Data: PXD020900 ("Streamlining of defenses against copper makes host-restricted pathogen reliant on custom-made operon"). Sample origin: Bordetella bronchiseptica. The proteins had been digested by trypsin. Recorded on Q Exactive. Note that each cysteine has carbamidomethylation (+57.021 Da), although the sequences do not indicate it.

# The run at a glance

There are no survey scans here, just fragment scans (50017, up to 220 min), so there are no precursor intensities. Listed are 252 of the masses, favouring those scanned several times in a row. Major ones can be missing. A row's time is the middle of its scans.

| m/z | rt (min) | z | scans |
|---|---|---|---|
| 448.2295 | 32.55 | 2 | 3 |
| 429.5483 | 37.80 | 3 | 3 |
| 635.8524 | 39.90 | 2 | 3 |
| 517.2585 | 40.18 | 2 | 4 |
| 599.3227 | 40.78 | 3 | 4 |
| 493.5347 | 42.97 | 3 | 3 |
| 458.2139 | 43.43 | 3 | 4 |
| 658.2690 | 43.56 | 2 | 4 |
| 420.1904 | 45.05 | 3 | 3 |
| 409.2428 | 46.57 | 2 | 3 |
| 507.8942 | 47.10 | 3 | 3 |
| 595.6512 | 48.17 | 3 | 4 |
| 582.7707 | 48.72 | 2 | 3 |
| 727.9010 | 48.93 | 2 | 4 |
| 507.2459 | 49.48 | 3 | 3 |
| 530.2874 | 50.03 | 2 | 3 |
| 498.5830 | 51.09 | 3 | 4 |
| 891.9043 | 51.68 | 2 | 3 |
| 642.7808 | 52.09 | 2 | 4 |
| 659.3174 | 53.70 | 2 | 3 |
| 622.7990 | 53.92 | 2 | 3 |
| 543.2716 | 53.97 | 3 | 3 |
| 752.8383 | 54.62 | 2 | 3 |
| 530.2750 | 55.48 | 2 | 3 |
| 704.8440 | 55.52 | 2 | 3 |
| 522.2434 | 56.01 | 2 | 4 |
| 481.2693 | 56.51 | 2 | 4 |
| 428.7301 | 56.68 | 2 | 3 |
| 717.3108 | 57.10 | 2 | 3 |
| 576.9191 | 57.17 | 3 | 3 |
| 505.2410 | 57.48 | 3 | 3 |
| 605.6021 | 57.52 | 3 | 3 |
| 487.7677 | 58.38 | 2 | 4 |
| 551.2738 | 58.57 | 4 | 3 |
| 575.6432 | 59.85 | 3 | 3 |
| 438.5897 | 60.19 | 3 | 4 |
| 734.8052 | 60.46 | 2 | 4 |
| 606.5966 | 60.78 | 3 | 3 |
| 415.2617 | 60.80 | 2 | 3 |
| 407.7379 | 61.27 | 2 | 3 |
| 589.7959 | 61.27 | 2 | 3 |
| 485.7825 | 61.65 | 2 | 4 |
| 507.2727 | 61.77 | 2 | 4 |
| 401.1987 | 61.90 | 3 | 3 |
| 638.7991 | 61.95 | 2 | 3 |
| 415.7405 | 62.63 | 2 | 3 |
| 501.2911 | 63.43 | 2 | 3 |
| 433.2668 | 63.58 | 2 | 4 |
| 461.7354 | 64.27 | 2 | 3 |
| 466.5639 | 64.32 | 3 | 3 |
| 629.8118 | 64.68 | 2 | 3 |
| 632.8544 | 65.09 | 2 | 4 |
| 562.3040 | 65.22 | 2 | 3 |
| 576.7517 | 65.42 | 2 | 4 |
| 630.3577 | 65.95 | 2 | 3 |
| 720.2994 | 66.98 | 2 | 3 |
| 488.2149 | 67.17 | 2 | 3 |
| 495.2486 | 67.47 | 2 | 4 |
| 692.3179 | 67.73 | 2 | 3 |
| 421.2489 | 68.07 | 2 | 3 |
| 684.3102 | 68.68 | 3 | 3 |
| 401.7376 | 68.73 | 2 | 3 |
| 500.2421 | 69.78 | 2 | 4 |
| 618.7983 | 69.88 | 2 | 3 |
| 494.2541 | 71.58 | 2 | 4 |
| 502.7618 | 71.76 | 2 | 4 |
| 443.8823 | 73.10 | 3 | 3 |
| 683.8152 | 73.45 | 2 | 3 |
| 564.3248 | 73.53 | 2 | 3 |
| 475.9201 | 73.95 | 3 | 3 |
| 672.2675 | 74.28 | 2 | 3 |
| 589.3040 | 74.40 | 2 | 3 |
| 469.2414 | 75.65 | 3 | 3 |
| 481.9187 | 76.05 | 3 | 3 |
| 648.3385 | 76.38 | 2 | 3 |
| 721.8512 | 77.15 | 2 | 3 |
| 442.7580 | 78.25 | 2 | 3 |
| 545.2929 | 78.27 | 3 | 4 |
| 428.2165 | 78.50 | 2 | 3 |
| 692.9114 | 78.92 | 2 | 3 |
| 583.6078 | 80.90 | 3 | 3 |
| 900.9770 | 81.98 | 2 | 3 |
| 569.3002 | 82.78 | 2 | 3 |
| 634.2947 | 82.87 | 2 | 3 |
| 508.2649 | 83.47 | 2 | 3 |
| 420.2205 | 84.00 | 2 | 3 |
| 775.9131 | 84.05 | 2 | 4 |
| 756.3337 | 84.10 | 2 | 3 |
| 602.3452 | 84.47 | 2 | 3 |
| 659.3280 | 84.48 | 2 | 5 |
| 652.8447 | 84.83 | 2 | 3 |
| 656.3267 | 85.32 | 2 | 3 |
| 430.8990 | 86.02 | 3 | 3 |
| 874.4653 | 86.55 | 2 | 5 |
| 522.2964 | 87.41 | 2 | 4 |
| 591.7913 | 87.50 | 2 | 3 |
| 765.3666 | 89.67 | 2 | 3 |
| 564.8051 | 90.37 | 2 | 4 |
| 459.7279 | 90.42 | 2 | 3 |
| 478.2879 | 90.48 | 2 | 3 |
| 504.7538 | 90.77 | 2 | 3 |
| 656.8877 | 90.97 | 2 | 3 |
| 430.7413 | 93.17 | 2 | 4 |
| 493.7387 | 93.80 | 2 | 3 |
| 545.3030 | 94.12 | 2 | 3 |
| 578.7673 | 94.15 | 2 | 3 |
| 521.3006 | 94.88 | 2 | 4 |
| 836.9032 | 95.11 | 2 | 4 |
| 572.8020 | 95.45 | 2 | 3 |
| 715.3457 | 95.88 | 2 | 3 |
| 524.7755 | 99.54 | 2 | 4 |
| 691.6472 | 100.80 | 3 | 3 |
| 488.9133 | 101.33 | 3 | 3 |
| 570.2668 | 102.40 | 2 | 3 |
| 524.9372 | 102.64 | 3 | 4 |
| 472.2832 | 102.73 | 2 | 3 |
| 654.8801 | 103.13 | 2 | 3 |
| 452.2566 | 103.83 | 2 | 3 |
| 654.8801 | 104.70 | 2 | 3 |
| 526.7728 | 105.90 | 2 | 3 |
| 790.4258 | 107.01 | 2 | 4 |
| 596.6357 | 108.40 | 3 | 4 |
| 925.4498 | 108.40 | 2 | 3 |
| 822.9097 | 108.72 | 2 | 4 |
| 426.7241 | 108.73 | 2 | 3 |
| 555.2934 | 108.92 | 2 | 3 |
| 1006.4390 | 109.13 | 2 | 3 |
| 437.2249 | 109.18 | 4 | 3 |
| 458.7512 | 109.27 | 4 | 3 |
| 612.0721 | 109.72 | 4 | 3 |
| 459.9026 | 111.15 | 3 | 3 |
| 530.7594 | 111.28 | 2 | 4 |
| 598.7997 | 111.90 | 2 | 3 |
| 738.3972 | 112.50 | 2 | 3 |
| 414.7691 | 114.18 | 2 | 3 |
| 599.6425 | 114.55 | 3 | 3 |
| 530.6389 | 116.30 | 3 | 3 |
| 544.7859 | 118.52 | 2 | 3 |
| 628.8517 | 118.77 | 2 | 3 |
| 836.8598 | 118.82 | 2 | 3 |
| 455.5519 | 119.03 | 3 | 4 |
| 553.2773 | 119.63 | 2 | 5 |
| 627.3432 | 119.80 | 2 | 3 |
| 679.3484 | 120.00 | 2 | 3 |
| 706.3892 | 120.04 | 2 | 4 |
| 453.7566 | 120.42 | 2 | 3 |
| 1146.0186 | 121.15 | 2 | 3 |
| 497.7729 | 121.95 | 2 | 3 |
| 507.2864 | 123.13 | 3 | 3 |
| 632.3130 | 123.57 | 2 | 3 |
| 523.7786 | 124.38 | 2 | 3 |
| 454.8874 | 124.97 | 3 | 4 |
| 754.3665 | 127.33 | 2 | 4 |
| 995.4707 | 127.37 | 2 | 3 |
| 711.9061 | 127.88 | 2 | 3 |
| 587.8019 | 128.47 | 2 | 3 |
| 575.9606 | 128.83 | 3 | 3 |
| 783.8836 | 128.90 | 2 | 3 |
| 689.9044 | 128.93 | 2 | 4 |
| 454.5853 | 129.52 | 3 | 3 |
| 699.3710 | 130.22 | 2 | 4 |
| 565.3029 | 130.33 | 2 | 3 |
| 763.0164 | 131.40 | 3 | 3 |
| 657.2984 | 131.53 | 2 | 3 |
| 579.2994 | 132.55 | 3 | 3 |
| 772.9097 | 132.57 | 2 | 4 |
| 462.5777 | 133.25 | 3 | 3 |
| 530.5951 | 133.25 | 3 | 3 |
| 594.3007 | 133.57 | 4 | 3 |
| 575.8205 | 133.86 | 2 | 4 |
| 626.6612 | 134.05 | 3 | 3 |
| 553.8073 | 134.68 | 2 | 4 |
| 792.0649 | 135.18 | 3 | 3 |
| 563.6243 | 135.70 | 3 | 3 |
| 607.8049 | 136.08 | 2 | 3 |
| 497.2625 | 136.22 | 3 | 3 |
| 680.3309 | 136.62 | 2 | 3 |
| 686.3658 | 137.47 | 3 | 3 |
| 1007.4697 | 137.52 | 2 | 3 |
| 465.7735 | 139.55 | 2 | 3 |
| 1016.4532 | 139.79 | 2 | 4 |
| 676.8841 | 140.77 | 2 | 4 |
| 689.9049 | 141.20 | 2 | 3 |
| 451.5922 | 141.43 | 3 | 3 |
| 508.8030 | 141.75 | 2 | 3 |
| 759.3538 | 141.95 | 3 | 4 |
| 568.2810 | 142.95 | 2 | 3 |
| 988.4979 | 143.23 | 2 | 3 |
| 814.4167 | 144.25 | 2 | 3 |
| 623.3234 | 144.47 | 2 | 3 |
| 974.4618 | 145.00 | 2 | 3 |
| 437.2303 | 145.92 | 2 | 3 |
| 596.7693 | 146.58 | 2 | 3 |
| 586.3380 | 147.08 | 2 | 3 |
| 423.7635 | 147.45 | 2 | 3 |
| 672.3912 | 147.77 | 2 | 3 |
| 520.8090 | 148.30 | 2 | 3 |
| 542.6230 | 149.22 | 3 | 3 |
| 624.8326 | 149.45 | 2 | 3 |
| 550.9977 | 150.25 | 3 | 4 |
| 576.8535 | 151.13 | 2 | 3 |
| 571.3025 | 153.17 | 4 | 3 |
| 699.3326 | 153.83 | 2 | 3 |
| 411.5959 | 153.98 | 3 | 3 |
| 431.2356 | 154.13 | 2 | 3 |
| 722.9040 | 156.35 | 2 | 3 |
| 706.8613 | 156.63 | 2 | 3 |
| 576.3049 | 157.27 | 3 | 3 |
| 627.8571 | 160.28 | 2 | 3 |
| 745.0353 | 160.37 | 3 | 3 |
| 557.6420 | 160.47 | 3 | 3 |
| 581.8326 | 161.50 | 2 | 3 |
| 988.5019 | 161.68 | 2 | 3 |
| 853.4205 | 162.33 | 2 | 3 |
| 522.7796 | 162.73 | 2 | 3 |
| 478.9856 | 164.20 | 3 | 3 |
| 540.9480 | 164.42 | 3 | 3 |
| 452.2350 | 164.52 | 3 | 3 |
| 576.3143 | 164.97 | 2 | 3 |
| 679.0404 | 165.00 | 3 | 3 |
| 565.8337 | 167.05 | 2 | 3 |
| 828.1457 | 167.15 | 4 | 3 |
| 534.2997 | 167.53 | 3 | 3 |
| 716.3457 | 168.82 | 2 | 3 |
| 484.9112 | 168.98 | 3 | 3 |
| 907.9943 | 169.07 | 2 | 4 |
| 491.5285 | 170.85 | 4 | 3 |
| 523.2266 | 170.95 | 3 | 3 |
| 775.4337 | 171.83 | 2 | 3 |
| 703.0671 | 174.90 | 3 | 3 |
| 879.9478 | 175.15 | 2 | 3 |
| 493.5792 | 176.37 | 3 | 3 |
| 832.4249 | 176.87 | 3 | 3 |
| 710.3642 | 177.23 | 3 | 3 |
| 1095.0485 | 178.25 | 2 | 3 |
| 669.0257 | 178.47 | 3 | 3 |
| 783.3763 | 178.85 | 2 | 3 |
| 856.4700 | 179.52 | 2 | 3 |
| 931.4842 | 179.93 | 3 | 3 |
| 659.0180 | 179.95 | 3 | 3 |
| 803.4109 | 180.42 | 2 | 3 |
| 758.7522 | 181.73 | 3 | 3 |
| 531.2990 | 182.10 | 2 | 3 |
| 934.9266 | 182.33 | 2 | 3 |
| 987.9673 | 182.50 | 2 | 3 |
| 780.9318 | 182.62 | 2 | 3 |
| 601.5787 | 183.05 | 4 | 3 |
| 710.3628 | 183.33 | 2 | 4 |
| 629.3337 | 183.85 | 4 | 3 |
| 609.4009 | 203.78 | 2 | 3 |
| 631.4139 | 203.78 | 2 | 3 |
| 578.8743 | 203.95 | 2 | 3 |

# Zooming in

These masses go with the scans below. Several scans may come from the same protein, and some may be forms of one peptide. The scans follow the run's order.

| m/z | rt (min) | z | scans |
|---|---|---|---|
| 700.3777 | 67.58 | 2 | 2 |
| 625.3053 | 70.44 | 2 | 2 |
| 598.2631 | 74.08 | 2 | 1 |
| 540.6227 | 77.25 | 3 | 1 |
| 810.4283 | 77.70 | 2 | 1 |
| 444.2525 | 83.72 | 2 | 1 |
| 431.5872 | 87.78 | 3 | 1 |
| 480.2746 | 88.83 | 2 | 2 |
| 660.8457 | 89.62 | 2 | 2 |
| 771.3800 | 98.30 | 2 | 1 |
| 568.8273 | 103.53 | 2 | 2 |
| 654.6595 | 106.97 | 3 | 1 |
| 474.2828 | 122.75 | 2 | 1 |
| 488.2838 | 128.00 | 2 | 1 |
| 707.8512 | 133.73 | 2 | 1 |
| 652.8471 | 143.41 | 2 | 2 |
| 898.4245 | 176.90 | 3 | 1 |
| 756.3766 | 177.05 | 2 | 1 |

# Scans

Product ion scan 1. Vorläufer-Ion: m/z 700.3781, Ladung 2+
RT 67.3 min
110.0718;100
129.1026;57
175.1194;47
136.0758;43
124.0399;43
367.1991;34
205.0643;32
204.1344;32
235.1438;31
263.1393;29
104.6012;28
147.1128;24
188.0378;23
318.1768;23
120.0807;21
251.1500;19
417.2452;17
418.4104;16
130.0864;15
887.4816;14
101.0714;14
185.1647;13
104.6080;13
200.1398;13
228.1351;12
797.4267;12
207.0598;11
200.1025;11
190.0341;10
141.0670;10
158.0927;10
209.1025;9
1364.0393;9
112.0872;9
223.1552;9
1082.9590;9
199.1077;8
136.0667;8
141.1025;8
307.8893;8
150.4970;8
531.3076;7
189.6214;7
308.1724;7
Peptide call: YVIHNVAHVYGK
Estimated confidence: 0.99
From: Glutamine synthetase (glnA, A0ABR4RK06)
Peak identities: 147.1128 (y1) | 204.1344 (y2) | 367.1991 (y3) | 887.4816 (y8) | 263.1393 (b2) | 797.4267 (b7) | 129.1026 (y1-H2O) | 130.0864 (y1-NH3) | 235.1438 (a2) | 308.1724 (internal-VAH) | 110.0718 (Imm-H) | 136.0758 (Imm-Y)

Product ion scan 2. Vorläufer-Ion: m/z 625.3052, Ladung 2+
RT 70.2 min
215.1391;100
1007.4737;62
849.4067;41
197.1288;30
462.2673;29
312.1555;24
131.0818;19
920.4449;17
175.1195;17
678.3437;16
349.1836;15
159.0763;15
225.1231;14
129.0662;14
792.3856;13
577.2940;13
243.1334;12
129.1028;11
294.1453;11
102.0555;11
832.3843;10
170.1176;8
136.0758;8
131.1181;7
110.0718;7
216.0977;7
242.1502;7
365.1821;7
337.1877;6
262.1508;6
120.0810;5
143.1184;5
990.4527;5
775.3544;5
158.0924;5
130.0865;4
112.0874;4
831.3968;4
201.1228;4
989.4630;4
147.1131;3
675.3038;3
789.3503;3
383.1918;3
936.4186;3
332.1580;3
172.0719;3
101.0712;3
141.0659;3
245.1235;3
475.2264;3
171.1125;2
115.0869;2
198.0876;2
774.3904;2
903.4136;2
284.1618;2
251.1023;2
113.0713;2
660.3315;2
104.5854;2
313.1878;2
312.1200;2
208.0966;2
Peptide call: EISAGNTDLSSR
Estimated confidence: 0.99
From: Methyl-accepting chemotaxis protein II (tar, A0ABR4RE23)
Peak identities: 175.1195 (y1) | 262.1508 (y2) | 349.1836 (y3) | 462.2673 (y4) | 577.2940 (y5) | 678.3437 (y6) | 792.3856 (y7) | 849.4067 (y8) | 920.4449 (y9) | 1007.4737 (y10) | 243.1334 (b2) | 158.0924 (y1-NH3) | 245.1235 (y2-NH3) | 332.1580 (y3-NH3) | 660.3315 (y6-H2O) | 775.3544 (y7-NH3) | 831.3968 (y8-H2O) | 832.3843 (y8-NH3) | 903.4136 (y9-NH3) | 989.4630 (y10-H2O) | 990.4527 (y10-NH3) | 225.1231 (b2-H2O) | 312.1555 (b3-H2O) | 383.1918 (b4-H2O) | 102.0555 (a1) | 215.1391 (a2) | 101.0712 (internal-AG-CO) | 129.0662 (internal-AG) | 131.0818 (internal-SA-CO) | 141.0659 (internal-SA-H2O) | 159.0763 (internal-SA) | 172.0719 (internal-GN) | 198.0876 (internal-NT-H2O) | 201.1228 (internal-IS) | 216.0977 (internal-NT) | 112.0874 (Imm-R-NH3)
Probably co-isolated: IQAFNAENGER (2+, m/z 624.80): 242.1502 (b2) | 313.1878 (b3) | 475.2264 (y4) | 675.3038 (y6) | 789.3503 (y7) | 936.4186 (y8)

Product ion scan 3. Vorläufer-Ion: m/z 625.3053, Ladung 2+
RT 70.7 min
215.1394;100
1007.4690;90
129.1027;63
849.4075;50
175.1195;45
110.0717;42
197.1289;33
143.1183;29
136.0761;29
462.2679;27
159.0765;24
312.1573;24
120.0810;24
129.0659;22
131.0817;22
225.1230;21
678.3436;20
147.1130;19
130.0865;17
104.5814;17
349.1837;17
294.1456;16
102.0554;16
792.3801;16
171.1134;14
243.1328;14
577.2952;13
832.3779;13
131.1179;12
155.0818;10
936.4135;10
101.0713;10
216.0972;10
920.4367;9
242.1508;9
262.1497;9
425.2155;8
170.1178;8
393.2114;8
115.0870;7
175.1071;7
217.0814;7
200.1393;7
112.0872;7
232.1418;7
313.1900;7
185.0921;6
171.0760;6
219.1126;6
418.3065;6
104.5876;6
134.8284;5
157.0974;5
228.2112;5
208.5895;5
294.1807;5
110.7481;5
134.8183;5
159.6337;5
The same precursor as scan 2. Recurring here: scan 2's y3, y4, y5, y6, y7, y8, y9 and y10.
Peptide call: EISAGNTDLSSR
Estimated confidence: 0.99
From: Methyl-accepting chemotaxis protein II (tar, A0ABR4RE23)
Peak identities: 175.1195 (y1) | 262.1497 (y2) | 349.1837 (y3) | 462.2679 (y4) | 577.2952 (y5) | 678.3436 (y6) | 792.3801 (y7) | 849.4075 (y8) | 920.4367 (y9) | 1007.4690 (y10) | 243.1328 (b2) | 832.3779 (y8-NH3) | 225.1230 (b2-H2O) | 312.1573 (b3-H2O) | 102.0554 (a1) | 215.1394 (a2) | 101.0713 (internal-AG-CO) | 129.0659 (internal-AG) | 131.0817 (internal-SA-CO) | 159.0765 (internal-SA) | 216.0972 (internal-NT) | 217.0814 (internal-TD) | 112.0872 (Imm-R-NH3)

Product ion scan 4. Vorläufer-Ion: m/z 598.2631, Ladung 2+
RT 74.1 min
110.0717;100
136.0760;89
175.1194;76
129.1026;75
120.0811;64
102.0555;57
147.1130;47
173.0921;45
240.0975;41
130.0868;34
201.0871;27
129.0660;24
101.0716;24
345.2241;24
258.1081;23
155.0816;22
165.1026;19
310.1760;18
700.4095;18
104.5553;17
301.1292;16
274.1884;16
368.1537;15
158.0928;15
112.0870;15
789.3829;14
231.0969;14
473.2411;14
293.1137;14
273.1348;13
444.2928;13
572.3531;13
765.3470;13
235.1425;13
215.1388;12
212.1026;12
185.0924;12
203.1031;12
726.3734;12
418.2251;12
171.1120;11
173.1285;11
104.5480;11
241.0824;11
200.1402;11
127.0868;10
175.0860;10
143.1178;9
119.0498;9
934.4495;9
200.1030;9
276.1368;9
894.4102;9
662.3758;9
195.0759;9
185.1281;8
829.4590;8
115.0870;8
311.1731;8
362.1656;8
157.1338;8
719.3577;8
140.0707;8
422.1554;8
Peptide call: AETEYEYYK
Estimated confidence: 0.99
From: Methyl-accepting chemotaxis protein II (tar, A0ABR4RE23)
Peak identities: 147.1130 (y1) | 310.1760 (y2) | 473.2411 (y3) | 765.3470 (y5) | 201.0871 (b2) | 129.1026 (y1-H2O) | 130.0868 (y1-NH3) | 173.0921 (a2) | 422.1554 (internal-EYE) | 102.0555 (Imm-E) | 136.0760 (Imm-Y)

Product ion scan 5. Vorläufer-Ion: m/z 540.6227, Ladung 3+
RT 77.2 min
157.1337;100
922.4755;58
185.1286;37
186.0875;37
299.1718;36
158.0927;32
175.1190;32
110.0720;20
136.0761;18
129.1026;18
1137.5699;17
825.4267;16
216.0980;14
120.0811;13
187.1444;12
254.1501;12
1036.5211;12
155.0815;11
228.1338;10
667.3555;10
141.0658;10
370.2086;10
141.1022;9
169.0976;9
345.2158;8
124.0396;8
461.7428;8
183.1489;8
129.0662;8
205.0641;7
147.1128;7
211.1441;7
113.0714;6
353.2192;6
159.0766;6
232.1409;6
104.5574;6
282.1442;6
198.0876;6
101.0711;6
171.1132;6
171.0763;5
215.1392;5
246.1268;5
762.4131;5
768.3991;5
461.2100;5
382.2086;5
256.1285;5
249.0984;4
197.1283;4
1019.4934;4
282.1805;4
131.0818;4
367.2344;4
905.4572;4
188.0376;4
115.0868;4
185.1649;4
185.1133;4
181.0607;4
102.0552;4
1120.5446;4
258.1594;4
Peptide call: ALNAITNPGTNSYKR
Estimated confidence: 0.99
From: Glutamine synthetase (glnA, A0ABR4RK06)
Peak identities: 175.1190 (y1) | 667.3555 (y5) | 768.3991 (y6) | 825.4267 (y7) | 922.4755 (y8) | 461.7428 (y8++) | 1036.5211 (y9) | 1137.5699 (y10) | 185.1286 (b2) | 299.1718 (b3) | 370.2086 (b4) | 158.0927 (y1-NH3) | 905.4572 (y8-NH3) | 1019.4934 (y9-NH3) | 1120.5446 (y10-NH3) | 282.1442 (b3-NH3) | 157.1337 (a2) | 131.0818 (internal-GT-CO) | 141.0658 (internal-GT-H2O) | 155.0815 (internal-PG) | 159.0766 (internal-GT) | 186.0875 (internal-NA) | 187.1444 (internal-IT-CO) | 197.1283 (internal-IT-H2O) | 198.0876 (internal-TN-H2O) | 215.1392 (internal-IT) | 216.0980 (internal-TN) | 228.1338 (internal-LN) | 256.1285 (internal-PGT) | 136.0761 (Imm-Y)

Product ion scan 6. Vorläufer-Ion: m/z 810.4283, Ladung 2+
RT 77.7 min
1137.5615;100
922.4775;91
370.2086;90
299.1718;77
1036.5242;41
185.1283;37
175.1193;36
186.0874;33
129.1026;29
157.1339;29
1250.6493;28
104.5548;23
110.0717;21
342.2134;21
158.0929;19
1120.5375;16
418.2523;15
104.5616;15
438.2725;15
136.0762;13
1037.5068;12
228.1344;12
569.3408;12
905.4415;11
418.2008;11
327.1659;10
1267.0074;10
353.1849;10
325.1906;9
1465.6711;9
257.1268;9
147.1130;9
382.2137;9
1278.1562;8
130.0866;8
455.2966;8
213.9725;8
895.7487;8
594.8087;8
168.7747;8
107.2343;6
Same neutral mass as scan 5, in a different charge state and at about the same time. Shared peaks include scan 5's b2, b3, b4, y1, y8, y9 and y10.
Peptide call: ALNAITNPGTNSYKR
Estimated confidence: 0.99
From: Glutamine synthetase (glnA, A0ABR4RK06)
Peak identities: 175.1193 (y1) | 922.4775 (y8) | 1036.5242 (y9) | 1137.5615 (y10) | 1250.6493 (y11) | 185.1283 (b2) | 299.1718 (b3) | 370.2086 (b4) | 158.0929 (y1-NH3) | 905.4415 (y8-NH3) | 1120.5375 (y10-NH3) | 353.1849 (b4-NH3) | 157.1339 (a2) | 342.2134 (a4) | 186.0874 (internal-NA) | 228.1344 (internal-LN) | 136.0762 (Imm-Y)

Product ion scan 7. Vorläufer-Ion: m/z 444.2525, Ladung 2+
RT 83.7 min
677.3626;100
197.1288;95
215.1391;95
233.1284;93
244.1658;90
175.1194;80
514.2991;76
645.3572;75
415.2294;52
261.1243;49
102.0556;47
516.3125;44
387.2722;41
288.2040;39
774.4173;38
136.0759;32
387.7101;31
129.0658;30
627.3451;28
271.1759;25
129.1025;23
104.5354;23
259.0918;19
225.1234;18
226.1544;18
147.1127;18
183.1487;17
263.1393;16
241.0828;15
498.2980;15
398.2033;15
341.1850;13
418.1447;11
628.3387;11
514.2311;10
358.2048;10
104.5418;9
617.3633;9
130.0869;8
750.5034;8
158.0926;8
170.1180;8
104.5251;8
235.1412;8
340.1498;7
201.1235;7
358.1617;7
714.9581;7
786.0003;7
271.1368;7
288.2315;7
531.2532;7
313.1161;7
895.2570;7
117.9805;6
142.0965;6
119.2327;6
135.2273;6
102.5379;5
Peptide call: IPYVGNPK
Estimated confidence: 0.99
From: Glutamine synthetase (glnA, A0ABR4RK06)
Peak identities: 147.1127 (y1) | 244.1658 (y2) | 358.2048 (y3) | 415.2294 (y4) | 514.2991 (y5) | 677.3626 (y6) | 774.4173 (y7) | 387.7101 (y7++) | 129.1025 (y1-H2O) | 130.0869 (y1-NH3) | 226.1544 (y2-H2O) | 341.1850 (y3-NH3) | 398.2033 (y4-NH3) | 183.1487 (a2) | 531.2532 (internal-PYVGN) | 136.0759 (Imm-Y)

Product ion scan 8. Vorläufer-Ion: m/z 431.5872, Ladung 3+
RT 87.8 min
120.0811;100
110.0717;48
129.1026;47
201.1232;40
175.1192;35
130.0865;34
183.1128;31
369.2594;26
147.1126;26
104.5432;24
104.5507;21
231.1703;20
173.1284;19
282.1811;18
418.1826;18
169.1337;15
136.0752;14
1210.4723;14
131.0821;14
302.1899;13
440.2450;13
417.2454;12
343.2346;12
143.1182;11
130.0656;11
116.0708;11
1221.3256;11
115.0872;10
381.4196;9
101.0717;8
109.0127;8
Peptide call: RLVPHFEAPVK
Estimated confidence: 0.99
From: Glutamine synthetase (glnA, A0ABR4RK06)
Peak identities: 147.1126 (y1) | 343.2346 (y3) | 369.2594 (b3) | 302.1899 (b5++) | 440.2450 (b7++) | 129.1026 (y1-H2O) | 130.0865 (y1-NH3) | 110.0717 (Imm-H) | 120.0811 (Imm-F)

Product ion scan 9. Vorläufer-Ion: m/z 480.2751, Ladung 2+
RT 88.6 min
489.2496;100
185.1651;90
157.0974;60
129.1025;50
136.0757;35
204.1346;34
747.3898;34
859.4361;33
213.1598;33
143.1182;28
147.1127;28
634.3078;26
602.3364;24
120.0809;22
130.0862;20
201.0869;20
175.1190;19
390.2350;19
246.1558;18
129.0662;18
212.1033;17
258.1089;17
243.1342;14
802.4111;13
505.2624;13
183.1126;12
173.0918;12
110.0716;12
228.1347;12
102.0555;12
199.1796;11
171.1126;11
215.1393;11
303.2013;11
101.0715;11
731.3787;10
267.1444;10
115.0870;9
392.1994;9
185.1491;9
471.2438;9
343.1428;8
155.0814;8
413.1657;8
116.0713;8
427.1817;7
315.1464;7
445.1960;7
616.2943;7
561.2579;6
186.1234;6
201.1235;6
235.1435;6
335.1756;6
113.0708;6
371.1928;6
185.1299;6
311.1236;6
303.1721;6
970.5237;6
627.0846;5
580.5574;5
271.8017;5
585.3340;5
Peptide call: VLIEDSVGK
Estimated confidence: 0.99
From: Methyl-accepting chemotaxis protein II (tar, A0ABR4RE23)
Peak identities: 147.1127 (y1) | 204.1346 (y2) | 303.2013 (y3) | 390.2350 (y4) | 505.2624 (y5) | 634.3078 (y6) | 747.3898 (y7) | 213.1598 (b2) | 129.1025 (y1-H2O) | 130.0862 (y1-NH3) | 186.1234 (y2-H2O) | 616.2943 (y6-H2O) | 185.1651 (a2) | 445.1960 (internal-IEDS) | 471.2438 (internal-LIED) | 102.0555 (Imm-E)
Probably co-isolated: VGAELPGGMK (2+, m/z 479.76): 157.0974 (b2) | 228.1347 (b3) | 335.1756 (y3) | 392.1994 (y4) | 489.2496 (y5) | 602.3364 (y6) | 731.3787 (y7) | 802.4111 (y8) | 859.4361 (y9)

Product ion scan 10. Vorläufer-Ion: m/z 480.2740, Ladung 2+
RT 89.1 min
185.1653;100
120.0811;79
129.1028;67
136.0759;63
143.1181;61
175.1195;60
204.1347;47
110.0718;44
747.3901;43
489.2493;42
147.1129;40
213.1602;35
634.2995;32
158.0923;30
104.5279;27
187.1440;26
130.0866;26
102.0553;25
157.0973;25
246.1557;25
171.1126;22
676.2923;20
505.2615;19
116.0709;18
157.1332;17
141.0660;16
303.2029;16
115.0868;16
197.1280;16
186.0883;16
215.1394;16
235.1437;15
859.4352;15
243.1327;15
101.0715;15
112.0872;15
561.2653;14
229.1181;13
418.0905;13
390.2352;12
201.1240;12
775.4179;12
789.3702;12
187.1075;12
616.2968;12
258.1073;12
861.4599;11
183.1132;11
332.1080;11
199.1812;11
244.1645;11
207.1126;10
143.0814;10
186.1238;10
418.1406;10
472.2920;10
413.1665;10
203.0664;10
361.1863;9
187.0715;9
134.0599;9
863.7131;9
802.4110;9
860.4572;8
The same precursor as scan 9. Shared peaks include scan 9's b2, y1, y2, y3, y4, y5, y6 and y7.
Peptide call: VLIEDSVGK
Estimated confidence: 0.99
From: Methyl-accepting chemotaxis protein II (tar, A0ABR4RE23)
Peak identities: 147.1129 (y1) | 204.1347 (y2) | 303.2029 (y3) | 390.2352 (y4) | 505.2615 (y5) | 634.2995 (y6) | 747.3901 (y7) | 213.1602 (b2) | 129.1028 (y1-H2O) | 130.0866 (y1-NH3) | 186.1238 (y2-H2O) | 187.1075 (y2-NH3) | 616.2968 (y6-H2O) | 185.1653 (a2) | 332.1080 (internal-EDS) | 102.0553 (Imm-E)

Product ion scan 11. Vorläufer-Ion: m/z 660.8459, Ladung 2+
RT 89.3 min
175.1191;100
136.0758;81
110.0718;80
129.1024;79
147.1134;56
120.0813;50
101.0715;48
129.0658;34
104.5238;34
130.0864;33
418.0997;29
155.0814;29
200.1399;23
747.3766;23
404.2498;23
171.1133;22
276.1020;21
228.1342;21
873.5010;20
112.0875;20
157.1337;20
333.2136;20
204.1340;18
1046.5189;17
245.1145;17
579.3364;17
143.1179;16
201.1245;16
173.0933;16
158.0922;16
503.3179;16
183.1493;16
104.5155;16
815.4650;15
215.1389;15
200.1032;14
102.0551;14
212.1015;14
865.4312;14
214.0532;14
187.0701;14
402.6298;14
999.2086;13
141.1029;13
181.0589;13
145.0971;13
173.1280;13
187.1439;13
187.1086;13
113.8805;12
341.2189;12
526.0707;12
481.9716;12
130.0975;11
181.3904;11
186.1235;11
Peptide call: AGATM(ox)QEIVASVK
Estimated confidence: 0.99
From: Methyl-accepting chemotaxis protein II (tar, A0ABR4RE23)
Peak identities: 147.1134 (y1) | 333.2136 (y3) | 404.2498 (y4) | 503.3179 (y5) | 873.5010 (y8) | 129.0658 (b2) | 200.1032 (b3) | 129.1024 (y1-H2O) | 130.0864 (y1-NH3) | 101.0715 (a2) | 102.0551 (Imm-E)

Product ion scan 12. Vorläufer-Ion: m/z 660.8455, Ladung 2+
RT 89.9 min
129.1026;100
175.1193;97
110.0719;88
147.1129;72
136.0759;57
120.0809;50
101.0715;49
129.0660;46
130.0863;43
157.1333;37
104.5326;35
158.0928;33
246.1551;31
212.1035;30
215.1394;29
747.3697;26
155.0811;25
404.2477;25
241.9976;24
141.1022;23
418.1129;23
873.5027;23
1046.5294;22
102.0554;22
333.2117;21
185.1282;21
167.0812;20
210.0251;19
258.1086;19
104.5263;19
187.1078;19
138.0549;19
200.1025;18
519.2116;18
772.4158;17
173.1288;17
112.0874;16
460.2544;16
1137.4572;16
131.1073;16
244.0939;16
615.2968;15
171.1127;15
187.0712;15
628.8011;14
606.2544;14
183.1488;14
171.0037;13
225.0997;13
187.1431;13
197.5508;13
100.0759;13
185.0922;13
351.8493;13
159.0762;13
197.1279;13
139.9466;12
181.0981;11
The same precursor as scan 11. Shared peaks include scan 11's b2, b3, y1, y3, y4 and y8.
Peptide call: AGATM(ox)QEIVASVK
Estimated confidence: 0.99
From: Methyl-accepting chemotaxis protein II (tar, A0ABR4RE23)
Peak identities: 147.1129 (y1) | 333.2117 (y3) | 404.2477 (y4) | 873.5027 (y8) | 129.0660 (b2) | 200.1025 (b3) | 129.1026 (y1-H2O) | 130.0863 (y1-NH3) | 101.0715 (a2) | 102.0554 (Imm-E)

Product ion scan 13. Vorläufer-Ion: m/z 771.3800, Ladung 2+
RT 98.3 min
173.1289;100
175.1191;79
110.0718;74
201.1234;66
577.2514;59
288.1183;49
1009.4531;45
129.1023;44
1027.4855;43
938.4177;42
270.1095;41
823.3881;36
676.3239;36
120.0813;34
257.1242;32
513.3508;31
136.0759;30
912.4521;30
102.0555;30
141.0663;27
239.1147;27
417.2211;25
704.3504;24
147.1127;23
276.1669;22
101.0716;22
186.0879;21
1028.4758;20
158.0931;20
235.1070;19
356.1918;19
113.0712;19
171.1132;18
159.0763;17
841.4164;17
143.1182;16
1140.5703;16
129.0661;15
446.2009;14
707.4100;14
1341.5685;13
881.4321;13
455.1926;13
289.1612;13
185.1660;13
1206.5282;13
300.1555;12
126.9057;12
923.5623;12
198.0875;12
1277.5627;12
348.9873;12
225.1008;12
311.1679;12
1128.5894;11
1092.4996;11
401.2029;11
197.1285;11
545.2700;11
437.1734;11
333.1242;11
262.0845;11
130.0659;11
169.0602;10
Peptide call: ASELLDAHEVAETR with an M+1 precursor
Estimated confidence: 0.99
From: Methyl-accepting chemotaxis protein II (tar, A0ABR4RE23)
Peak identities: 175.1191 (y1) | 276.1669 (y2) | 704.3504 (y6) | 841.4164 (y7) | 912.4521 (y8) | 1027.4855 (y9) | 1140.5703 (y10) | 159.0763 (b2) | 288.1183 (b3) | 401.2029 (b4) | 158.0931 (y1-NH3) | 141.0663 (b2-H2O) | 270.1095 (b3-H2O) | 300.1555 (internal-LDA) | 102.0555 (Imm-E) | 110.0718 (Imm-H)

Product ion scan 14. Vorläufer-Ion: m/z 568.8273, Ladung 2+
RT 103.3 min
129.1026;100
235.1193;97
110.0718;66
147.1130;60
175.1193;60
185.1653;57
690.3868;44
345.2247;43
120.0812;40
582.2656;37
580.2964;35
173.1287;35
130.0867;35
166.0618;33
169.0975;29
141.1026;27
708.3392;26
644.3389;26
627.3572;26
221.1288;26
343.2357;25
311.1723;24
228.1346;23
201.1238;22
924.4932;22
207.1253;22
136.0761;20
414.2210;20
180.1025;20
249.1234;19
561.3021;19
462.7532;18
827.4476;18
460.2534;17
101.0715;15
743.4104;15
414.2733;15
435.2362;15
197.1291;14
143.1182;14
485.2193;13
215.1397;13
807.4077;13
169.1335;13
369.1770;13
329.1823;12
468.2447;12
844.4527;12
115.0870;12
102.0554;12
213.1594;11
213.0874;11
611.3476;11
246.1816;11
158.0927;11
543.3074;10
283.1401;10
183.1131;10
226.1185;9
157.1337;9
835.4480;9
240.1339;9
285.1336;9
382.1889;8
Compared with scan 8, the neutral mass is about 156.10 Da lighter. The peaks in common include that scan's y1 and y3. Moved by the same mass: that scan's b3 to 213.1594 (b2 here).
Peptide call: LVPHFEAPVK
Estimated confidence: 0.99
From: Glutamine synthetase (glnA, A0ABR4RK06)
Peak identities: 147.1130 (y1) | 246.1816 (y2) | 343.2357 (y3) | 414.2733 (y4) | 543.3074 (y5) | 690.3868 (y6) | 827.4476 (y7) | 414.2210 (y7++) | 924.4932 (y8) | 462.7532 (y8++) | 213.1594 (b2) | 129.1026 (y1-H2O) | 130.0867 (y1-NH3) | 185.1653 (a2) | 382.1889 (internal-PHF) | 582.2656 (internal-PHFEA) | 102.0554 (Imm-E) | 110.0718 (Imm-H) | 120.0812 (Imm-F)

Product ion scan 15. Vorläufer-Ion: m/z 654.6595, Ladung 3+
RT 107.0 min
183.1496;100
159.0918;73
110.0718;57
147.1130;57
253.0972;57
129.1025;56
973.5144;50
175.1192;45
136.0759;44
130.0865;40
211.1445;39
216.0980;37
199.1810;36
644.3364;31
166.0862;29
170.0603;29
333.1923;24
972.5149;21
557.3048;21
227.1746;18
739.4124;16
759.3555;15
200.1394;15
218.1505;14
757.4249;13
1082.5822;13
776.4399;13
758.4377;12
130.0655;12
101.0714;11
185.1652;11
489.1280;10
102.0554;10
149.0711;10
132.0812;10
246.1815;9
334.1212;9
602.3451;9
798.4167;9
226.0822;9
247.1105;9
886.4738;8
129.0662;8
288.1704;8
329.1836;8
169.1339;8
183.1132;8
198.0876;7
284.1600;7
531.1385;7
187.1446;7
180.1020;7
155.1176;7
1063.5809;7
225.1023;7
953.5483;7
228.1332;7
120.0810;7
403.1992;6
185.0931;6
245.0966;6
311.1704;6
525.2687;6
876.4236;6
Peptide call: PIVGDNGSGMHVHQSIWK
Estimated confidence: 0.60
From: Glutamine synthetase (glnA, A0ABR4RK06), if the peptide is right
Peak identities: 147.1130 (y1) | 333.1923 (y2) | 876.4236 (y16++) | 211.1445 (b2) | 129.1025 (y1-H2O) | 130.0865 (y1-NH3) | 644.3364 (y5-NH3) | 183.1496 (a2) | 311.1704 (internal-QSI-H2O) | 329.1836 (internal-QSI) | 101.0714 (Imm-Q) | 110.0718 (Imm-H) | 159.0918 (Imm-W)

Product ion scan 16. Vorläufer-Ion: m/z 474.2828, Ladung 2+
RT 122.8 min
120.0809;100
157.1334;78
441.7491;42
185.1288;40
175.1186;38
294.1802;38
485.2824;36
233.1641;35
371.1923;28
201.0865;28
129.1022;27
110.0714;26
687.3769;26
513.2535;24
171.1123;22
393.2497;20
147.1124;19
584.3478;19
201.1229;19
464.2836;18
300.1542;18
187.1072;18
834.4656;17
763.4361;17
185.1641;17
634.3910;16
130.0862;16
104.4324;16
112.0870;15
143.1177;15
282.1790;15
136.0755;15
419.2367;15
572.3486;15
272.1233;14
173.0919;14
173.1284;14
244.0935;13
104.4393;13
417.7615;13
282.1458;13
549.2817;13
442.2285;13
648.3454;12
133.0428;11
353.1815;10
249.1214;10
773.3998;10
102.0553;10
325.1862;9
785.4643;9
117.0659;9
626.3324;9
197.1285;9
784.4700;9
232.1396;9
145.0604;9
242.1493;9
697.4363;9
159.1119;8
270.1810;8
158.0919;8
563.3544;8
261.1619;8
Peptide call: LAEAVAVFK
Estimated confidence: 0.99
From: a variant or close relative of Methyl-accepting chemotaxis protein II (tar, A0ABR4RE23)
Peak identities: 147.1124 (y1) | 294.1802 (y2) | 393.2497 (y3) | 464.2836 (y4) | 563.3544 (y5) | 282.1790 (y5++) | 634.3910 (y6) | 763.4361 (y7) | 834.4656 (y8) | 185.1288 (b2) | 129.1022 (y1-H2O) | 130.0862 (y1-NH3) | 157.1334 (a2) | 242.1493 (internal-AVA) | 270.1810 (internal-VAV) | 272.1233 (internal-AEA) | 282.1458 (internal-EAV-H2O) | 300.1542 (internal-EAV) | 371.1923 (internal-AEAV) | 102.0553 (Imm-E) | 120.0809 (Imm-F)

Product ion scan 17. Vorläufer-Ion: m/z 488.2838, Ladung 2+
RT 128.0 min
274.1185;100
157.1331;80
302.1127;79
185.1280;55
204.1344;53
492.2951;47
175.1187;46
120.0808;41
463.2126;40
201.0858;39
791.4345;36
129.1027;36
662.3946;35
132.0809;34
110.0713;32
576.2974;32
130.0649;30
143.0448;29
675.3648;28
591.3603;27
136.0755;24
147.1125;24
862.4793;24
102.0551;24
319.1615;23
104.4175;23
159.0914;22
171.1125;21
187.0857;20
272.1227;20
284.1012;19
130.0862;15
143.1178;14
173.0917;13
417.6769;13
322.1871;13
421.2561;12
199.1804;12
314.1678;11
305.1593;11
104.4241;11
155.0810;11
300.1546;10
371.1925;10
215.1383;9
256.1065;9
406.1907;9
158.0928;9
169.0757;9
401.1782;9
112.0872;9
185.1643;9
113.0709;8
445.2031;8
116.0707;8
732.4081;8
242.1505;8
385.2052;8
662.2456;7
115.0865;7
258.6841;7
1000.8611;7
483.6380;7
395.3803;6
Peptide call: LAEAVAVFR
Estimated confidence: 0.99
From: Methyl-accepting chemotaxis protein II (tar, A0ABR4RE23)
Peak identities: 175.1187 (y1) | 322.1871 (y2) | 421.2561 (y3) | 492.2951 (y4) | 591.3603 (y5) | 662.3946 (y6) | 791.4345 (y7) | 862.4793 (y8) | 185.1280 (b2) | 314.1678 (b3) | 385.2052 (b4) | 158.0928 (y1-NH3) | 305.1593 (y2-NH3) | 157.1331 (a2) | 242.1505 (internal-AVA) | 272.1227 (internal-AEA) | 300.1546 (internal-EAV) | 371.1925 (internal-AEAV) | 102.0551 (Imm-E) | 112.0872 (Imm-R-NH3) | 120.0808 (Imm-F)

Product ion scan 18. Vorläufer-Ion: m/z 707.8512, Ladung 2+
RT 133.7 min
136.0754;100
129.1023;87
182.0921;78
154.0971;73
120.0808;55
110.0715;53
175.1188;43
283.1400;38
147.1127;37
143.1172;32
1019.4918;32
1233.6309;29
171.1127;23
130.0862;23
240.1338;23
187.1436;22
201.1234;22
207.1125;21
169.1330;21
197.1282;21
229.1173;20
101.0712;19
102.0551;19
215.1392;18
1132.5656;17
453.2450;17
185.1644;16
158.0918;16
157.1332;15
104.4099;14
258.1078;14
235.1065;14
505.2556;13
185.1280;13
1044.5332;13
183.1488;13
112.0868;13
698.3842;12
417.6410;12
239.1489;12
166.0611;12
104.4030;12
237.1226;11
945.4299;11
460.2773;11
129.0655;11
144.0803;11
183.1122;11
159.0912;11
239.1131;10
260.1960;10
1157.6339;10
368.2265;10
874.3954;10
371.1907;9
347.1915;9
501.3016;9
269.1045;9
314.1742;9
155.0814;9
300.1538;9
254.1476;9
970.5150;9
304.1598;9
Peptide call: LGEAVAAQWGPCR
Estimated confidence: 0.60
From: Alcohol dehydrogenase, iron-dependent (L490_2586, A0ABR4RDE2), if the peptide is right
Peak identities: 175.1188 (y1) | 874.3954 (y7) | 945.4299 (y8) | 171.1127 (b2) | 300.1538 (b3) | 371.1907 (b4) | 158.0918 (y1-NH3) | 143.1172 (a2) | 101.0712 (Imm-Q) | 102.0551 (Imm-E) | 112.0868 (Imm-R-NH3) | 159.0912 (Imm-W)

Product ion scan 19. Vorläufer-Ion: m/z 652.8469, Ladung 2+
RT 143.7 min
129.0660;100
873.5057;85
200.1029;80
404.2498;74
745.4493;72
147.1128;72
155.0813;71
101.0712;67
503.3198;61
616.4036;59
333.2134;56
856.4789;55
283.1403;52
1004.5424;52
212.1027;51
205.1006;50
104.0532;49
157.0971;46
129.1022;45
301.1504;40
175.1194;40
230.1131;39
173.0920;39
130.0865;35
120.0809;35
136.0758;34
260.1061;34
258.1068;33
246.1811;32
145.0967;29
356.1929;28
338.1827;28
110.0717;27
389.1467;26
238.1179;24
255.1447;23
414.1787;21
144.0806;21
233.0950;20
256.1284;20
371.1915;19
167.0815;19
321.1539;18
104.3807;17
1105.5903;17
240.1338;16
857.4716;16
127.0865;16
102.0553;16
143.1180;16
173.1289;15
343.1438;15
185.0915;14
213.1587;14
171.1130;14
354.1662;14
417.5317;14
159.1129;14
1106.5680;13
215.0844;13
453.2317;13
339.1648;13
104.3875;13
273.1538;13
Relative to scan 12, the neutral mass is about 16.00 Da lighter. The peaks in common include that scan's b2, b3, y1, y3, y4 and y8.
Peptide call: AGATMQEIVASVK
Estimated confidence: 0.99
From: Methyl-accepting chemotaxis protein II (tar, A0ABR4RE23)
Peak identities: 147.1128 (y1) | 246.1811 (y2) | 333.2134 (y3) | 404.2498 (y4) | 503.3198 (y5) | 616.4036 (y6) | 745.4493 (y7) | 873.5057 (y8) | 1004.5424 (y9) | 1105.5903 (y10) | 129.0660 (b2) | 200.1029 (b3) | 301.1504 (b4) | 129.1022 (y1-H2O) | 130.0865 (y1-NH3) | 856.4789 (y8-NH3) | 283.1403 (b4-H2O) | 414.1787 (b5-H2O) | 101.0712 (a2) | 273.1538 (a4) | 143.1180 (internal-VA-CO) | 145.0967 (internal-AT-CO) | 155.0813 (internal-AT-H2O) | 171.1130 (internal-VA) | 173.0920 (internal-AT) | 205.1006 (internal-TM-CO) | 212.1027 (internal-GAT-H2O) | 213.1587 (internal-IV) | 215.0844 (internal-TM-H2O) | 230.1131 (internal-GAT) | 233.0950 (internal-TM) | 258.1068 (internal-QE) | 260.1061 (internal-MQ) | 371.1915 (internal-QEI) | 389.1467 (internal-MQE) | 102.0553 (Imm-E) | 104.0532 (Imm-M)

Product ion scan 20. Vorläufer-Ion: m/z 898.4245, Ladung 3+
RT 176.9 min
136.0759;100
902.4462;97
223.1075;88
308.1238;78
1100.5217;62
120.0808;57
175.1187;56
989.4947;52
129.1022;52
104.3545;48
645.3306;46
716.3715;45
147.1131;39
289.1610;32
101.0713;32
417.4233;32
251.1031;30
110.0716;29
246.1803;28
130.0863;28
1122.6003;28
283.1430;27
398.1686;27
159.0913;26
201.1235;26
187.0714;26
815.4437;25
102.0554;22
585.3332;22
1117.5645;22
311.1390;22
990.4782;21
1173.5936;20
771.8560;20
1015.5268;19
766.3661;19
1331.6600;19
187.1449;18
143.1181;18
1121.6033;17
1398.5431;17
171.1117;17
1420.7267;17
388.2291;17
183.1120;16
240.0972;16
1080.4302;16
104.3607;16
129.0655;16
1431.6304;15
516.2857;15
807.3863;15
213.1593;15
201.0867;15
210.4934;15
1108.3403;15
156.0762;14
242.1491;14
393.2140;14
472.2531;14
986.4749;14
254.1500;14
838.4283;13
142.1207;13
Peptide call: RVTDIMGEISAASDEQSSGIEQVNR with an M+1 precursor
Estimated confidence: 0.75
Also possible: RVTDIMGEISAASDEQ(deam)SSGIEQVNR, probability 0.10
From: Methyl-accepting chemotaxis protein II (tar, A0ABR4RE23)
Peak identities, taking the likeliest candidate: 175.1187 (y1) | 289.1610 (y2) | 388.2291 (y3) | 516.2857 (y4) | 645.3306 (y5) | 815.4437 (y7) | 989.4947 (y9) | 1117.5645 (y10) | 472.2531 (b4) | 585.3332 (b5) | 716.3715 (b6) | 902.4462 (b8) | 1015.5268 (b9) | 1173.5936 (b11) | 1331.6600 (b13) | 1100.5217 (y10-NH3) | 1431.6304 (y13-NH3) | 120.0808 (b2-NH3++) | 101.0713 (Imm-Q) | 102.0554 (Imm-E)

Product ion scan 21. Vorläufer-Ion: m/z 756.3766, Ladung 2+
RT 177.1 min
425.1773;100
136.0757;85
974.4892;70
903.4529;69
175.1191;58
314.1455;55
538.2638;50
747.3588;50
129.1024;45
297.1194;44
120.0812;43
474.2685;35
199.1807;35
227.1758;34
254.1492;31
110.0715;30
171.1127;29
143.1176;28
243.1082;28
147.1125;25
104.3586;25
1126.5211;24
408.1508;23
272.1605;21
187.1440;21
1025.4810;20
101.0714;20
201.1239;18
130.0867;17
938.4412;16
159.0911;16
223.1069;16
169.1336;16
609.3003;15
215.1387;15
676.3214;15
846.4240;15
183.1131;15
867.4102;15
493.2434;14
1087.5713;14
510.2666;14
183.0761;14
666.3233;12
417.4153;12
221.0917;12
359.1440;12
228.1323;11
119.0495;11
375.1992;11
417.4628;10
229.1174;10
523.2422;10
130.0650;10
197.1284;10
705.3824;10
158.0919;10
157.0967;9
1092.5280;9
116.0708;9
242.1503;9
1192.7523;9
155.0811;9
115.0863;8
Peptide call: (pyro)-QANQLAGVASDVAER
Estimated confidence: 0.99
From: Methyl-accepting chemotaxis protein II (tar, A0ABR4RE23)
Peak identities: 175.1191 (y1) | 375.1992 (y3) | 474.2685 (y4) | 676.3214 (y6) | 747.3588 (y7) | 846.4240 (y8) | 903.4529 (y9) | 974.4892 (y10) | 1087.5713 (y11) | 183.0761 (b2) | 297.1194 (b3) | 425.1773 (b4) | 538.2638 (b5) | 609.3003 (b6) | 666.3233 (b7) | 158.0919 (y1-NH3) | 408.1508 (b4-NH3) | 155.0811 (a2) | 510.2666 (a5) | 228.1323 (internal-AGV) | 242.1503 (internal-LAG) | 314.1455 (internal-ANQ) | 101.0714 (Imm-Q)

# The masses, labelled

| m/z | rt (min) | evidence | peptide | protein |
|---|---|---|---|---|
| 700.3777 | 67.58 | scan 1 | YVIHNVAHVYGK | glnA |
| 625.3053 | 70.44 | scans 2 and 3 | EISAGNTDLSSR | tar |
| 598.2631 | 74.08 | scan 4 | AETEYEYYK | tar |
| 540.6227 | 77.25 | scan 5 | ALNAITNPGTNSYKR | glnA |
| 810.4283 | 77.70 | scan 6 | ALNAITNPGTNSYKR | glnA |
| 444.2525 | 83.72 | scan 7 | IPYVGNPK | glnA |
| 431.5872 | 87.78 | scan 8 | RLVPHFEAPVK | glnA |
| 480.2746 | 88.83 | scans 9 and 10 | VLIEDSVGK | tar |
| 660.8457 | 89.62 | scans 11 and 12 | AGATM(ox)QEIVASVK | tar |
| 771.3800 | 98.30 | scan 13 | ASELLDAHEVAETR with an M+1 precursor | tar |
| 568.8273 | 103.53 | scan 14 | LVPHFEAPVK | glnA |
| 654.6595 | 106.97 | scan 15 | PIVGDNGSGMHVHQSIWK (uncertain) | glnA, if the peptide is right |
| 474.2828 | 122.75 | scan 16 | LAEAVAVFK | a variant or close relative of tar |
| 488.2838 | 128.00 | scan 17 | LAEAVAVFR | tar |
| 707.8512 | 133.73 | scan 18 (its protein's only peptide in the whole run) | LGEAVAAQWGPCR (uncertain) | Alcohol dehydrogenase, iron-dependent (A0ABR4RDE2), if the peptide is right (rests on one peptide) |
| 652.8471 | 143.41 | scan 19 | AGATMQEIVASVK | tar |
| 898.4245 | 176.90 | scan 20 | RVTDIMGEISAASDEQSSGIEQVNR with an M+1 precursor (uncertain) | tar |
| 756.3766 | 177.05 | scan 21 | (pyro)-QANQLAGVASDVAER | tar |

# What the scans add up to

- Scans 1, 5, 6, 7, 8 and 14: 5 peptides of Glutamine synthetase (glnA, A0ABR4RK06). These scans cover residues 242-253, 309-333 and 347-354 of its 470 residues. Scan 15 may belong here too.
- Scans 2, 3, 4, 9, 10, 11, 12, 13, 16, 17, 19, 20 and 21: 9 peptides of Methyl-accepting chemotaxis protein II (tar, A0ABR4RE23) or of its close relatives.